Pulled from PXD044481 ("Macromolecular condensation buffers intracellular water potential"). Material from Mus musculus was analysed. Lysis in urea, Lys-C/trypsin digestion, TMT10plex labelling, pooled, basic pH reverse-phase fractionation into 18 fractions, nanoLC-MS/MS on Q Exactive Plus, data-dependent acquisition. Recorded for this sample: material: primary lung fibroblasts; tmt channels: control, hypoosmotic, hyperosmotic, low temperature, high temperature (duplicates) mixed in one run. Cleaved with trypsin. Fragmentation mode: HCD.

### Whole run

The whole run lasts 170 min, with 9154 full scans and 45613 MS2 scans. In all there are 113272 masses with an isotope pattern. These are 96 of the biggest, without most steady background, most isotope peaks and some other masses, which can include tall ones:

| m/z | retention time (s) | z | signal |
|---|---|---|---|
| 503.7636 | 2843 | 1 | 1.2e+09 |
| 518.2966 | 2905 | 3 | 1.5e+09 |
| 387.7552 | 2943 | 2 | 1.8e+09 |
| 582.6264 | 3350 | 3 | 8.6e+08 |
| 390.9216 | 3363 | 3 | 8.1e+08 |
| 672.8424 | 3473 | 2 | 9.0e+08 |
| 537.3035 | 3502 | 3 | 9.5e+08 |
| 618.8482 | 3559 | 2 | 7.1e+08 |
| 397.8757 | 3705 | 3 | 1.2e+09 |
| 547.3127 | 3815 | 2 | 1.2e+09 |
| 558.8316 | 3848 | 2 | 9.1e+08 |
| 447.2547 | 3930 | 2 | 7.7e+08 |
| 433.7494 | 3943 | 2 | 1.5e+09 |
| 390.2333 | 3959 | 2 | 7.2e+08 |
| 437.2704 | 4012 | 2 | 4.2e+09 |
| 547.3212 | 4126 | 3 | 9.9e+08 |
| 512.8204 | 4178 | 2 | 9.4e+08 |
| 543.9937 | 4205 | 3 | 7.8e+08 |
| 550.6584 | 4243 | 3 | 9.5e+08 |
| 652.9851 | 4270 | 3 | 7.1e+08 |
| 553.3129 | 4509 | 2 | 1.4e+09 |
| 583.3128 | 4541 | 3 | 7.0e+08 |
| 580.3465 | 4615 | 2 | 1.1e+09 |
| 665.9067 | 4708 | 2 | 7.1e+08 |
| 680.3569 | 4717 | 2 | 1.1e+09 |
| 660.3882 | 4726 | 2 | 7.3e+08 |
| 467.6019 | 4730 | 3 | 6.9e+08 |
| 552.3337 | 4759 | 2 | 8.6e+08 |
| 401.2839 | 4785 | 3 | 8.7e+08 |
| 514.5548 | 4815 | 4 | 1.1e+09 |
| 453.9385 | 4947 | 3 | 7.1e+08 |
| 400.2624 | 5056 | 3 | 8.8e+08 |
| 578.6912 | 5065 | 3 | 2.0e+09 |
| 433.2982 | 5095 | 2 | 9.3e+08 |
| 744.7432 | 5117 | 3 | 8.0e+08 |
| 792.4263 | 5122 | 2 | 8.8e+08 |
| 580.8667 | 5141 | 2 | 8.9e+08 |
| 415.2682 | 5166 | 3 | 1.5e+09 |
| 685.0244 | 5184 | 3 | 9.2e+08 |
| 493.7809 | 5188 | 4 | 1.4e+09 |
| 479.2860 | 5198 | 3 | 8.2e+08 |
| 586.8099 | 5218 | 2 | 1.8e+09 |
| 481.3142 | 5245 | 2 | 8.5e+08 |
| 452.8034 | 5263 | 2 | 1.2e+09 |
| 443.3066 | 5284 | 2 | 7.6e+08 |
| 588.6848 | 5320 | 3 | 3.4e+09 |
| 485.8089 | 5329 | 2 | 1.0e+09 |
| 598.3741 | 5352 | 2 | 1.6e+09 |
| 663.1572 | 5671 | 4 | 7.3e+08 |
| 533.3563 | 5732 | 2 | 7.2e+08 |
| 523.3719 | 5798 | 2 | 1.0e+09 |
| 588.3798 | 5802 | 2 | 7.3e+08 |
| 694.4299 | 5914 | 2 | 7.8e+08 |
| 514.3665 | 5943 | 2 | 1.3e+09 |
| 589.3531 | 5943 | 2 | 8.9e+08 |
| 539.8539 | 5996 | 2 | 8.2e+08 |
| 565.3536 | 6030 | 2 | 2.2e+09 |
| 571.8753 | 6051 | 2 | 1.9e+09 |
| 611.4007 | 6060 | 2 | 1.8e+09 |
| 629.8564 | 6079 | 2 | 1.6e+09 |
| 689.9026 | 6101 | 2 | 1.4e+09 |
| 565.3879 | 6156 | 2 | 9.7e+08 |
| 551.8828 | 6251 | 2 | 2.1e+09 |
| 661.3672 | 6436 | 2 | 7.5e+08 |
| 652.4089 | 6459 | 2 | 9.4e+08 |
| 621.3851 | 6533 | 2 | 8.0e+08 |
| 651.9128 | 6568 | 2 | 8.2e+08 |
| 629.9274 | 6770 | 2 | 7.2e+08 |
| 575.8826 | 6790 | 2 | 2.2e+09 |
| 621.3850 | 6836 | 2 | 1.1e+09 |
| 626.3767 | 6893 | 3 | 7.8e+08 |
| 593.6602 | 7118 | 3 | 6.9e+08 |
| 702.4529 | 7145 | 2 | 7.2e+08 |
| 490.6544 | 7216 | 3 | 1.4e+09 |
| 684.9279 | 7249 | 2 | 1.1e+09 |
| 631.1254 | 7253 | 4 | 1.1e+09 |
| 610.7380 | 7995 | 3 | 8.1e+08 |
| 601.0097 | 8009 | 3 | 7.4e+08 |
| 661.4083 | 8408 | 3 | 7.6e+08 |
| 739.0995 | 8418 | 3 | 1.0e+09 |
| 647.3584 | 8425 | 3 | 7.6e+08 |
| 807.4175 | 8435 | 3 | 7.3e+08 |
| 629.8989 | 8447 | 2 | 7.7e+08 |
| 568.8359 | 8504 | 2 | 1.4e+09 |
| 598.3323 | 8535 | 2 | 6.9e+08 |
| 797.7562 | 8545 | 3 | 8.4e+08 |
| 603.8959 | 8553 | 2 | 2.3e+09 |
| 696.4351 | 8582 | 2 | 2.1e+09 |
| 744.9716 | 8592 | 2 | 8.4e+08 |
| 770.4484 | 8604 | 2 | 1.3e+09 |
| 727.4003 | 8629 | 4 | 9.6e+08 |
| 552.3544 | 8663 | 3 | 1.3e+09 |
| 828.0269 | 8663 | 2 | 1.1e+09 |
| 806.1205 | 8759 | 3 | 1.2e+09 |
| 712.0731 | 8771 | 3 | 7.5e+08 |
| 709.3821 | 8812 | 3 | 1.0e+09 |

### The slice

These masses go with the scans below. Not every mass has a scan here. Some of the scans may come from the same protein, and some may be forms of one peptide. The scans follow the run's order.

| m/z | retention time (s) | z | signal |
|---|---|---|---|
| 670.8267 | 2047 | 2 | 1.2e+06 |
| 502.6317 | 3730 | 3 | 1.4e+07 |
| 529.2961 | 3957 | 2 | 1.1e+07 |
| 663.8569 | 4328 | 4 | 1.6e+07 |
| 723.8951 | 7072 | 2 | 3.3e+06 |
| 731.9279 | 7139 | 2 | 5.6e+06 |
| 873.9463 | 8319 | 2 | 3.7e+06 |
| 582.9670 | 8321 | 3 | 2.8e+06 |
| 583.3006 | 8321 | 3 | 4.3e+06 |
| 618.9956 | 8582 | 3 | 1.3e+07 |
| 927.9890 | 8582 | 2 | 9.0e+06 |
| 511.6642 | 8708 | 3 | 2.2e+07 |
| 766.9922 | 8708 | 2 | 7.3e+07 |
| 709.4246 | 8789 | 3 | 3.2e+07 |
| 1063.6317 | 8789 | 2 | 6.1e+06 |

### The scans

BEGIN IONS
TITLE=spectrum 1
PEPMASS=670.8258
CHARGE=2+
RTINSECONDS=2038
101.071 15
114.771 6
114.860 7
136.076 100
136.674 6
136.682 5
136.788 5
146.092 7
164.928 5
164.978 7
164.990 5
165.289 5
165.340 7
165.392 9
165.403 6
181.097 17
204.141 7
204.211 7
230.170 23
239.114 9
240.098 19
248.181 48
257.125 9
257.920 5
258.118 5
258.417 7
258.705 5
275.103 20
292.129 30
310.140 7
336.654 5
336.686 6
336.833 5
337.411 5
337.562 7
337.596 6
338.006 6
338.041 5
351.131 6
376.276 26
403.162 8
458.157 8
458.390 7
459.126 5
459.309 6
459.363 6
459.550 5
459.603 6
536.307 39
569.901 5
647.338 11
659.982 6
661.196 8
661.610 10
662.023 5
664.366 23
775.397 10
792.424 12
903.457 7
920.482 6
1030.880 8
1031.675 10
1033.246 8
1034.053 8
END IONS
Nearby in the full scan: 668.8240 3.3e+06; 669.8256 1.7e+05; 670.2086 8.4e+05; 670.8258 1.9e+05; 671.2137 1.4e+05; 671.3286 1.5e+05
Assignments: {"376.276": "y1 +K(+229.16)", "536.307": "y2 +C(+57.02)", "664.366": "y3 +Q", "792.424": "y4 +Q", "920.482": "y5 +Q", "647.338": "y3-NH3", "775.397": "y4-NH3", "903.457": "y5-NH3", "275.103": "b2-H2O", "403.162": "b3-H2O", "101.071": "immonium Q", "136.076": "immonium Y", "230.170": "cleaved tag"}
Assignment: (+42.01)-SYQQQQC(+57.02)K(+229.16)
Conf.: 0.99
Alternative assignments: none in contention
Source protein: Small proline-rich protein 2H (Sprr2h, O70559) (or a close relative)

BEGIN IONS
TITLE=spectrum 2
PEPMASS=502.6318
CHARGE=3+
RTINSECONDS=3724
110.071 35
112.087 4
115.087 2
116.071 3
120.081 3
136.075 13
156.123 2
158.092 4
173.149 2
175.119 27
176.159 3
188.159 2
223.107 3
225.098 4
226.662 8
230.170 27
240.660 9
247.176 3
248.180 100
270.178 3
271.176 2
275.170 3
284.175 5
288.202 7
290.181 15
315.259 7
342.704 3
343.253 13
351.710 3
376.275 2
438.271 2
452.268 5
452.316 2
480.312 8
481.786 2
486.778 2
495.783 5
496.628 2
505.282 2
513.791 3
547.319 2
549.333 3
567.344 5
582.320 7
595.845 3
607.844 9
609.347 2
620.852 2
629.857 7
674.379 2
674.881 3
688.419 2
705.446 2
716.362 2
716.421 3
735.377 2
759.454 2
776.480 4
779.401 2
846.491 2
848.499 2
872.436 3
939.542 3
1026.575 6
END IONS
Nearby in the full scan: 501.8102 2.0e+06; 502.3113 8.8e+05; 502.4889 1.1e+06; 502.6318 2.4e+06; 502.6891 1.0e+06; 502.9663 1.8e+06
Assignments: {"376.275": "y1 +K(+229.16)", "776.480": "y4 +WTL", "939.542": "y5 +Y", "1026.575": "y6 +S", "513.791": "y6++", "582.320": "y7++ +H", "343.253": "b1 +(+229.16)-L", "480.312": "b2 +H", "240.660": "b2++", "567.344": "b3 +S", "284.175": "b3++", "759.454": "y4-NH3", "505.282": "y6-NH3++", "549.333": "b3-H2O", "275.170": "b3-H2O++", "315.259": "a1", "452.316": "a2", "496.628": "p-H2O+++", "110.071": "immonium H", "136.075": "immonium Y", "230.170": "cleaved tag"}
Assignment: (+229.16)-LHSYWTLK(+229.16)
Conf.: 0.98
Alternative assignments: none in contention
Source protein: Peregrin (Brpf1, B2RRD7)

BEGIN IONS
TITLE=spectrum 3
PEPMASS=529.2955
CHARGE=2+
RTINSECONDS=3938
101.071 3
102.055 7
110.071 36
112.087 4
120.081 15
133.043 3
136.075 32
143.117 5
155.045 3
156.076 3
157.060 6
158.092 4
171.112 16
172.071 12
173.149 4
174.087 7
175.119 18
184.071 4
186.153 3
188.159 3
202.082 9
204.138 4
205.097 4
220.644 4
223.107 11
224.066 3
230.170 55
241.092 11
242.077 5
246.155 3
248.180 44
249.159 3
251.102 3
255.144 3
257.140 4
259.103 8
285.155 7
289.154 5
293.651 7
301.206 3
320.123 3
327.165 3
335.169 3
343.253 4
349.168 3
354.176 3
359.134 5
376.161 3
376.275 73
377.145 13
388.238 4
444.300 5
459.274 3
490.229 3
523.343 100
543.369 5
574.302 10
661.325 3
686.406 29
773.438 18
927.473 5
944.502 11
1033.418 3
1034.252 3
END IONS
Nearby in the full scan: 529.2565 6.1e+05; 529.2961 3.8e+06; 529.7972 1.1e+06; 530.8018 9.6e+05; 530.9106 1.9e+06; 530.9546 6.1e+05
Assignments: {"376.275": "y1 +K(+229.16)", "523.343": "y2 +F", "686.406": "y3 +Y", "773.438": "y4 +S", "944.502": "y6 +GN", "171.112": "b2 +IG", "285.155": "b3 +N", "927.473": "y6-NH3", "354.176": "b4-H2O", "143.117": "a2", "172.071": "int GN", "174.087": "int NS-CO", "184.071": "int NS-H2O", "202.082": "int NS", "223.107": "int SY-CO", "241.092": "int GNS-H2O", "251.102": "int SY", "259.103": "int GNS", "120.081": "immonium F", "136.075": "immonium Y", "230.170": "cleaved tag"}
Assignment: IGNSYFK(+229.16)
Conf.: 0.99
Alternative assignments: none in contention
Source protein: Stress-induced-phosphoprotein 1 (Stip1, Q60864)

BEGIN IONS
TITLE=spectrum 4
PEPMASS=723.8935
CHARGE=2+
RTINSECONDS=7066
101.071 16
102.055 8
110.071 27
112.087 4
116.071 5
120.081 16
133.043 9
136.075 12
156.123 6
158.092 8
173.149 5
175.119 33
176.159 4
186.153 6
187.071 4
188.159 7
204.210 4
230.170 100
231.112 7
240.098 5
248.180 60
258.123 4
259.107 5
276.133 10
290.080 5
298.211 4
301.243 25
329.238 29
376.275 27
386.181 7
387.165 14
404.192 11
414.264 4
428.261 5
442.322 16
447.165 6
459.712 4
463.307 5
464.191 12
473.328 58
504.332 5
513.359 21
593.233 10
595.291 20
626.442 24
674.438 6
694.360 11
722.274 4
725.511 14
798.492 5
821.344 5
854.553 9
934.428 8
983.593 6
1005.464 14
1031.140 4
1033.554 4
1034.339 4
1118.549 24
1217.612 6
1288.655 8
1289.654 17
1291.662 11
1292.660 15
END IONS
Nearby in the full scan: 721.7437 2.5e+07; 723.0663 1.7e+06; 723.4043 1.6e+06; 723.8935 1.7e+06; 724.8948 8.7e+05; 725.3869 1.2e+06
Assignments: {"175.119": "y1 +R", "464.191": "y3 +C(+57.02)E", "593.233": "y4 +E", "722.274": "y5 +E", "821.344": "y6 +V", "934.428": "y7 +L", "1005.464": "y8 +A", "1118.549": "y9 +L", "329.238": "b1 +(+229.16)-V", "442.322": "b2 +L", "513.359": "b3 +A", "626.442": "b4 +L", "725.511": "b5 +V", "854.553": "b6 +E", "983.593": "b7 +E", "158.092": "y1-NH3", "447.165": "y3-NH3", "301.243": "a1", "298.211": "int LAL", "102.055": "immonium E", "112.087": "immonium R-NH3", "133.043": "immonium C(cam)", "230.170": "cleaved tag"}
Assignment: (+229.16)-VLALVEEC(+57.02)ER
Conf.: 0.99
Alternative assignments: none in contention
Source protein: Tuftelin-interacting protein 11 (Tfip11, Q9ERA6)

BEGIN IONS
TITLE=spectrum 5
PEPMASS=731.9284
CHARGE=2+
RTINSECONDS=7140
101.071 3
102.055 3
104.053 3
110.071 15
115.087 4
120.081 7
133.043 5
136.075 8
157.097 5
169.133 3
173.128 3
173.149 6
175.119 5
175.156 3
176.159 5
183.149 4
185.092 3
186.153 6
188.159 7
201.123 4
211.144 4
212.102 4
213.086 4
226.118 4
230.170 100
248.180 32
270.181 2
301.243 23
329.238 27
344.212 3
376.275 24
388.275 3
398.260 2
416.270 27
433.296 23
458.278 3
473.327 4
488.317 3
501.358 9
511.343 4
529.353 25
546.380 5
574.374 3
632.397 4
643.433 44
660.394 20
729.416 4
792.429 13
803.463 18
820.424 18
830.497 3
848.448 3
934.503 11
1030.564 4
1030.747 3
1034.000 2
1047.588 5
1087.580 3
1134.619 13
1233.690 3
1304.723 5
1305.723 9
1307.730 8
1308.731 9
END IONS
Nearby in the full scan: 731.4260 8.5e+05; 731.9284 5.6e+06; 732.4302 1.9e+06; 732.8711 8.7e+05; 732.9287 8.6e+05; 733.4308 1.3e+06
Assignments: {"376.275": "y1 +K(+229.16)", "433.296": "y2 +G", "546.380": "y3 +L", "643.433": "y4 +P", "803.463": "y5 +C(+57.02)", "934.503": "y6 +M", "1047.588": "y7 +L", "1134.619": "y8 +S", "329.238": "b1 +(+229.16)-V", "416.270": "b2 +S", "529.353": "b3 +L", "660.394": "b4 +M", "820.424": "b5 +C(+57.02)", "1030.564": "b7 +PL", "1087.580": "b8 +G", "398.260": "b2-H2O", "511.343": "b3-H2O", "301.243": "a1", "388.275": "a2", "501.358": "a3", "632.397": "a4", "792.429": "a5", "173.128": "int SL-CO", "183.149": "int PL-CO", "201.123": "int SL", "211.144": "int PL", "104.053": "immonium M", "133.043": "immonium C(cam)", "230.170": "cleaved tag"}
Assignment: (+229.16)-VSLMC(+57.02)PLGK(+229.16)
Conf.: 0.99
Alternative assignments: none in contention
Source protein: E3 SUMO-protein ligase PIAS2 (Pias2, Q8C5D8) (or a close relative)

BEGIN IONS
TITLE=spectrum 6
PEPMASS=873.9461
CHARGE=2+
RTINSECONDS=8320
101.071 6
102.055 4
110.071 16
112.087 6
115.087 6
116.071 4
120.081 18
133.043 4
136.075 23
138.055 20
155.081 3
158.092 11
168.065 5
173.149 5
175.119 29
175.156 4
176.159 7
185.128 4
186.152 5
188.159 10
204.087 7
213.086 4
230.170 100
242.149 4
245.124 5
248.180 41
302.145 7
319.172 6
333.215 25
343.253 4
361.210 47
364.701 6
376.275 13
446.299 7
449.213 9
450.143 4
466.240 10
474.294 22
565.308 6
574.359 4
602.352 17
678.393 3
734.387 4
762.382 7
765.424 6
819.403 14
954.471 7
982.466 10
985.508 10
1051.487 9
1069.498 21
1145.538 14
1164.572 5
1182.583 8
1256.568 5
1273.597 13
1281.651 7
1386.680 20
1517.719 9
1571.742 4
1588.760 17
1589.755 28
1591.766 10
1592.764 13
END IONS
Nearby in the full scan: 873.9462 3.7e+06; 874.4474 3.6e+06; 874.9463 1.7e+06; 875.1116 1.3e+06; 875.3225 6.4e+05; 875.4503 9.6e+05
Assignments: {"175.119": "y1 +R", "319.172": "y3 +GS", "466.240": "y4 +F", "565.308": "y5 +V", "678.393": "y6 +I", "765.424": "y7 +S", "985.508": "y9 +GY", "1145.538": "y10 +C(+57.02)", "1273.597": "y11 +Q", "1386.680": "y12 +L", "361.210": "b1 +(+229.16)-M", "474.294": "b2 +L", "602.352": "b3 +Q", "762.382": "b4 +C(+57.02)", "819.403": "b5 +G", "982.466": "b6 +Y", "1069.498": "b7 +S", "1182.583": "b8 +I", "1281.651": "b9 +V", "158.092": "y1-NH3", "245.124": "y2-NH3", "302.145": "y3-NH3", "449.213": "y4-NH3", "1256.568": "y11-NH3", "1051.487": "b7-H2O", "1164.572": "b8-H2O", "333.215": "a1", "446.299": "a2", "574.359": "a3", "734.387": "a4", "954.471": "a6", "242.149": "int LQ", "101.071": "immonium Q", "112.087": "immonium R-NH3", "120.081": "immonium F", "133.043": "immonium C(cam)", "136.075": "immonium Y", "230.170": "cleaved tag"}
Assignment: (+229.16)-MLQC(+57.02)GYSIVFGSR
Conf.: 0.99
Alternative assignments: none in contention
Source protein: Metalloreductase STEAP4 (Steap4, Q923B6)

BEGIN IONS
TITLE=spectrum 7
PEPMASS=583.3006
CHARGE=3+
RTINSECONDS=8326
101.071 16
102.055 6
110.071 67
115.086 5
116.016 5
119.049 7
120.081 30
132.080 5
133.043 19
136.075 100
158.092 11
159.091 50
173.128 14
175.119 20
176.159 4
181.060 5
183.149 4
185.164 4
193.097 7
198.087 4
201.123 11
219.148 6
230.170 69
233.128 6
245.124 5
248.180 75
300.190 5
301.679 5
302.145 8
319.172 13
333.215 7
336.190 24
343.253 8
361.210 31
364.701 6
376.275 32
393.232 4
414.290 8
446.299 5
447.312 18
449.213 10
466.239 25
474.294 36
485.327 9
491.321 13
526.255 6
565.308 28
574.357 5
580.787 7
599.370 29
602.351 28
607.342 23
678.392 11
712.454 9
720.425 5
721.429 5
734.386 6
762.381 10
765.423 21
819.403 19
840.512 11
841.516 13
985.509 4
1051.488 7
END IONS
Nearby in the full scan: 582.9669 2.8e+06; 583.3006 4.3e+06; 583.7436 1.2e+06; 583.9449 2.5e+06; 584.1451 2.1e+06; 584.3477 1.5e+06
Assignments: {"175.119": "y1 +R", "319.172": "y3 +GS", "466.239": "y4 +F", "565.308": "y5 +V", "678.392": "y6 +I", "765.423": "y7 +S", "985.509": "y9 +GY", "361.210": "b1 +(+229.16)-M", "474.294": "b2 +L", "602.351": "b3 +Q", "762.381": "b4 +C(+57.02)", "819.403": "b5 +G", "158.092": "y1-NH3", "245.124": "y2-NH3", "302.145": "y3-NH3", "449.213": "y4-NH3", "1051.488": "b7-H2O", "333.215": "a1", "446.299": "a2", "574.357": "a3", "734.386": "a4", "173.128": "int SI-CO", "201.123": "int SI", "300.190": "int SIV", "101.071": "immonium Q", "120.081": "immonium F", "133.043": "immonium C(cam)", "136.075": "immonium Y", "230.170": "cleaved tag"}
Assignment: (+229.16)-MLQC(+57.02)GYSIVFGSR at M+1
Conf.: 0.99
Alternative assignments: none in contention
Source protein: Metalloreductase STEAP4 (Steap4, Q923B6)

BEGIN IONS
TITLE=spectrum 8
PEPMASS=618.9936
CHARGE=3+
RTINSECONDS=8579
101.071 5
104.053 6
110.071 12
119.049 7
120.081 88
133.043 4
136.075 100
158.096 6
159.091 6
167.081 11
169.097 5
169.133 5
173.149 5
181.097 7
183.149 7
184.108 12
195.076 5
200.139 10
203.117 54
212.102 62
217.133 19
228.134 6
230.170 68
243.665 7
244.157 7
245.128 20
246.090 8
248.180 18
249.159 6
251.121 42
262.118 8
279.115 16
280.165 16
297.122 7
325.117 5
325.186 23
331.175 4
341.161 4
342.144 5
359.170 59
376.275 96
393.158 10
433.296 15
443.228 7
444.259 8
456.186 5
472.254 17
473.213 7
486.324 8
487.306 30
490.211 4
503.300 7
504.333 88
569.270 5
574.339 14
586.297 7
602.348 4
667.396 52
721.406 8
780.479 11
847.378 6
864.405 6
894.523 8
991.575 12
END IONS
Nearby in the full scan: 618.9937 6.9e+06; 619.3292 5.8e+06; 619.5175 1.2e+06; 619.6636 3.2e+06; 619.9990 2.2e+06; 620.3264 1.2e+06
Assignments: {"376.275": "y1 +K(+229.16)", "504.333": "y2 +Q", "667.396": "y3 +Y", "780.479": "y4 +L", "894.523": "y5 +N", "991.575": "y6 +P", "279.115": "b2 +FM", "393.158": "b3 +N", "490.211": "b4 +P", "864.405": "b7 +FNL", "486.324": "y2-H2O", "487.306": "y2-NH3", "244.157": "y2-NH3++", "847.378": "b7-NH3", "251.121": "a2", "184.108": "int NP-CO", "200.139": "int NL-CO", "212.102": "int NP", "217.133": "int PF-CO", "228.134": "int NL", "245.128": "int PF", "246.090": "int MN", "262.118": "int FN", "325.186": "int NLP", "359.170": "int NPF", "472.254": "int PFNL", "473.213": "int NPFN", "101.071": "immonium Q", "104.053": "immonium M", "120.081": "immonium F", "136.075": "immonium Y", "230.170": "cleaved tag"}
Assignment: FMNPFNLPNLYQK(+229.16)
Conf.: 0.99
Alternative assignments: none in contention
Source protein: Stress-induced-phosphoprotein 1 (Stip1, Q60864)

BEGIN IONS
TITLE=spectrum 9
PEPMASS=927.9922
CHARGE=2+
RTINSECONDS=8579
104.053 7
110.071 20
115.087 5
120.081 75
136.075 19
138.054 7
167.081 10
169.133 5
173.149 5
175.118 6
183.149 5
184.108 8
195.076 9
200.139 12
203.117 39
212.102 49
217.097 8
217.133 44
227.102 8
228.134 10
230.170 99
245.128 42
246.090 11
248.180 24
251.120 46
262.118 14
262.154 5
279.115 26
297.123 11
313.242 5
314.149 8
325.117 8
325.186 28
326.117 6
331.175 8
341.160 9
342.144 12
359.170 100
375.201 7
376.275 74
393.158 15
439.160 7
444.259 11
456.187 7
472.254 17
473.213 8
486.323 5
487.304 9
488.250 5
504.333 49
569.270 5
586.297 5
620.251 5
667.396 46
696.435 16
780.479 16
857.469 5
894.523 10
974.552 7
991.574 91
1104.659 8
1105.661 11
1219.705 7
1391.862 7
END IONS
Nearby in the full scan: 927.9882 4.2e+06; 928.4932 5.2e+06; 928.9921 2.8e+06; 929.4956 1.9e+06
The same neutral mass as scan 8, at another charge and at about the same time. Shared peaks include that scan's b2, b3, y1, y2, y3, y4, y5 and y6.
Assignments: {"376.275": "y1 +K(+229.16)", "504.333": "y2 +Q", "667.396": "y3 +Y", "780.479": "y4 +L", "894.523": "y5 +N", "991.574": "y6 +P", "1104.659": "y7 +L", "279.115": "b2 +FM", "393.158": "b3 +N", "486.323": "y2-H2O", "487.304": "y2-NH3", "974.552": "y6-NH3", "620.251": "b5-NH3", "251.120": "a2", "325.186": "int NLP", "359.170": "int NPF", "375.201": "int FNL", "472.254": "int PFNL", "473.213": "int NPFN", "488.250": "int PNLY", "104.053": "immonium M", "120.081": "immonium F", "136.075": "immonium Y", "230.170": "cleaved tag", "1105.661": "y7 isotope"}
Assignment: FMNPFNLPNLYQK(+229.16)
Conf.: 0.99
Alternative assignments: none in contention
Source protein: Stress-induced-phosphoprotein 1 (Stip1, Q60864)

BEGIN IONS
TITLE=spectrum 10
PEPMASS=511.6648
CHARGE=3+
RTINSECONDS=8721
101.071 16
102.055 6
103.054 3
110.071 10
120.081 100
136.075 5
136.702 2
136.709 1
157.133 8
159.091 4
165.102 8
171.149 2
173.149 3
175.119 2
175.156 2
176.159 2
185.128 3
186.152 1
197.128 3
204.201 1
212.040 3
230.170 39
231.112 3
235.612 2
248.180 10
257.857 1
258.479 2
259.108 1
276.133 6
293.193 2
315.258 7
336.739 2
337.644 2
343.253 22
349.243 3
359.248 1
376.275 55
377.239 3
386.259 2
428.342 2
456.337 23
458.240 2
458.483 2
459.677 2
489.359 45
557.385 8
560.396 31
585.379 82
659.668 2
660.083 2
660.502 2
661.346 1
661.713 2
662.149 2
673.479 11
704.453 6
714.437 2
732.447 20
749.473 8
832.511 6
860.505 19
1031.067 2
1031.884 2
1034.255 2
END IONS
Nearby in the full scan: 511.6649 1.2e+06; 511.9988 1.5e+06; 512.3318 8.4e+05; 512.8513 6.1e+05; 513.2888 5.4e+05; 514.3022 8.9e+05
Assignments: {"376.275": "y1 +K(+229.16)", "489.359": "y2 +L", "560.396": "y3 +A", "673.479": "y4 +L", "343.253": "b1 +(+229.16)-L", "456.337": "b2 +L", "585.379": "b3 +E", "732.447": "b4 +F", "860.505": "b5 +Q", "359.248": "y1-NH3", "714.437": "b4-H2O", "315.258": "a1", "428.342": "a2", "557.385": "a3", "704.453": "a4", "832.511": "a5", "157.133": "int LA-CO", "185.128": "int LA", "276.133": "int FQ", "101.071": "immonium Q", "102.055": "immonium E", "120.081": "immonium F", "230.170": "cleaved tag"}
Assignment: (+229.16)-LLEFQLALK(+229.16)
Conf.: 0.99
Alternative assignments: none in contention
Source protein: Stress-induced-phosphoprotein 1 (Stip1, Q60864)

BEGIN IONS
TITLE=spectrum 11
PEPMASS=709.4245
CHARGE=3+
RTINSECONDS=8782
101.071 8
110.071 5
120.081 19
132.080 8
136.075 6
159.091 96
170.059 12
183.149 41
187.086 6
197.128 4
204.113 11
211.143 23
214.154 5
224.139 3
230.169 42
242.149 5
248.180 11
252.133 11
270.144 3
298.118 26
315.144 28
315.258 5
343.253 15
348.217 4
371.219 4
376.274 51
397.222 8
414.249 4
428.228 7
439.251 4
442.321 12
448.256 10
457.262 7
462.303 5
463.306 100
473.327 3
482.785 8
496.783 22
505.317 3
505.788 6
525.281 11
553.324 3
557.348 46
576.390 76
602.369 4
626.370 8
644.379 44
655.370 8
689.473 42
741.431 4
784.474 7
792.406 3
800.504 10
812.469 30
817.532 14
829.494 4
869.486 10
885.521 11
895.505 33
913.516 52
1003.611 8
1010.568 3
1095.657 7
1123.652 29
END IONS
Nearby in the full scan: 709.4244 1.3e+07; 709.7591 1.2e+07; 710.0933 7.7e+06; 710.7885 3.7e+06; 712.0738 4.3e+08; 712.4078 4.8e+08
Assignments: {"376.274": "y1 +K(+229.16)", "463.306": "y2 +S", "576.390": "y3 +I", "689.473": "y4 +L", "817.532": "y5 +Q", "1003.611": "y6 +W", "343.253": "b1 +(+229.16)-L", "442.321": "b2 +V", "557.348": "b3 +D", "644.379": "b4 +S", "741.431": "b5 +P", "812.469": "b6 +A", "913.516": "b7 +T", "1010.568": "b8 +P", "1123.652": "b9 +I", "800.504": "y5-NH3", "626.370": "b4-H2O", "895.505": "b7-H2O", "315.258": "a1", "784.474": "a6", "885.521": "a7", "1095.657": "a9", "183.149": "int PI-CO", "211.143": "int PI", "214.154": "int QL-CO", "242.149": "int QL", "252.133": "int PAT-H2O", "270.144": "int PAT", "315.144": "int WQ", "397.222": "int PIW", "428.228": "int IWQ", "525.281": "int PIWQ", "101.071": "immonium Q", "159.091": "immonium W", "230.169": "cleaved tag"}
Assignment: (+229.16)-LVDSPATPIWQLISK(+229.16)
Conf.: 0.99
Alternative assignments: none in contention
Source protein: Ubiquitin-like protein 4A (Ubl4a, P21126)

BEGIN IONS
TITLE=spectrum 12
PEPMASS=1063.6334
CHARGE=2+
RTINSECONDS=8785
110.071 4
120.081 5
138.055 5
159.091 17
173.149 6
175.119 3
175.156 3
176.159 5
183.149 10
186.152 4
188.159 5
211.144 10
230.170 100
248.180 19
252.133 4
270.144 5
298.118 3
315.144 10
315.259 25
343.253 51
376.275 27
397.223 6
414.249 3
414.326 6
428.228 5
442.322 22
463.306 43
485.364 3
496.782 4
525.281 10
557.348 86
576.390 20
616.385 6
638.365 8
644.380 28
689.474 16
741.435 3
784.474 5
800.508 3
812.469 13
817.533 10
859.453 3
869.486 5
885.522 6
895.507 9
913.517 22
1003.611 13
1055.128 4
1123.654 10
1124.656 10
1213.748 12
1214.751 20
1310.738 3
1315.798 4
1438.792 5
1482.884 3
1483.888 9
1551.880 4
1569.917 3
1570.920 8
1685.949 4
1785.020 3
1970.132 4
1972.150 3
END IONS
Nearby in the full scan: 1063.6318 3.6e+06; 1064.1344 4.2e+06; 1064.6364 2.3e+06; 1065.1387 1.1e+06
Same neutral mass as scan 11, in a different charge state and at about the same time. The peaks in common include scan 11's b7, b9, y1, y2, y3, y4, y5 and y6.
Assignments: {"376.275": "y1 +K(+229.16)", "463.306": "y2 +S", "576.390": "y3 +I", "689.474": "y4 +L", "817.533": "y5 +Q", "1003.611": "y6 +W", "1213.748": "y8 +PI", "1482.884": "y11 +PAT", "1569.917": "y12 +S", "343.253": "b1 +(+229.16)-L", "442.322": "b2 +V", "557.348": "b3 +D", "644.380": "b4 +S", "741.435": "b5 +P", "812.469": "b6 +A", "913.517": "b7 +T", "1123.654": "b9 +PI", "800.508": "y5-NH3", "895.507": "b7-H2O", "315.259": "a1", "414.326": "a2", "616.385": "a4", "784.474": "a6", "885.522": "a7", "1055.128": "p-NH3++", "183.149": "int PI-CO", "211.144": "int PI", "252.133": "int PAT-H2O", "270.144": "int PAT", "315.144": "int WQ", "397.223": "int PIW", "428.228": "int IWQ", "525.281": "int PIWQ", "638.365": "int PIWQL", "159.091": "immonium W", "230.170": "cleaved tag", "1124.656": "b9 isotope"}
Assignment: (+229.16)-LVDSPATPIWQLISK(+229.16)
Conf.: 0.99
Alternative assignments: none in contention
Source protein: Ubiquitin-like protein 4A (Ubl4a, P21126)

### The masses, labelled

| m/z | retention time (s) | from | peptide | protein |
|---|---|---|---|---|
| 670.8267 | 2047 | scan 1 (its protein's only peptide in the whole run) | (+42.01)-SYQQQQC(+57.02)K(+229.16) | Sprr2h (or a close relative) (rests on one peptide) |
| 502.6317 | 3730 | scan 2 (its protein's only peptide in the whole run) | (+229.16)-LHSYWTLK(+229.16) | Brpf1 (rests on one peptide) |
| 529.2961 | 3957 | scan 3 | IGNSYFK(+229.16) | Stip1 |
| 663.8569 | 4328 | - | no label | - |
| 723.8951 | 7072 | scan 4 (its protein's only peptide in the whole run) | (+229.16)-VLALVEEC(+57.02)ER | Tfip11 (rests on one peptide) |
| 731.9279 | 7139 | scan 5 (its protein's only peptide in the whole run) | (+229.16)-VSLMC(+57.02)PLGK(+229.16) | Pias2 (or a close relative) (rests on one peptide) |
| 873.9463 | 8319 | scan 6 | (+229.16)-MLQC(+57.02)GYSIVFGSR | Steap4 |
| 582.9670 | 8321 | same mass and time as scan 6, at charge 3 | (+229.16)-MLQC(+57.02)GYSIVFGSR | Steap4 |
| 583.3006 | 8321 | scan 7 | (+229.16)-MLQC(+57.02)GYSIVFGSR at M+1 | Steap4 |
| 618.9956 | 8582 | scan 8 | FMNPFNLPNLYQK(+229.16) | Stip1 |
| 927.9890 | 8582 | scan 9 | FMNPFNLPNLYQK(+229.16) | Stip1 |
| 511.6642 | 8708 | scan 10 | (+229.16)-LLEFQLALK(+229.16) | Stip1 |
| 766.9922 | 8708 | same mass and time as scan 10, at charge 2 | (+229.16)-LLEFQLALK(+229.16) | Stip1 |
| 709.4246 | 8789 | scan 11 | (+229.16)-LVDSPATPIWQLISK(+229.16) | Ubl4a |
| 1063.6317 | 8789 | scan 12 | (+229.16)-LVDSPATPIWQLISK(+229.16) | Ubl4a |

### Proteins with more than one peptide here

- Scans 3, 8, 9 and 10: 3 peptides of Stress-induced-phosphoprotein 1 (Stip1, Q60864). These scans cover residues 124-136, 306-312 and 407-415 of its 543 residues.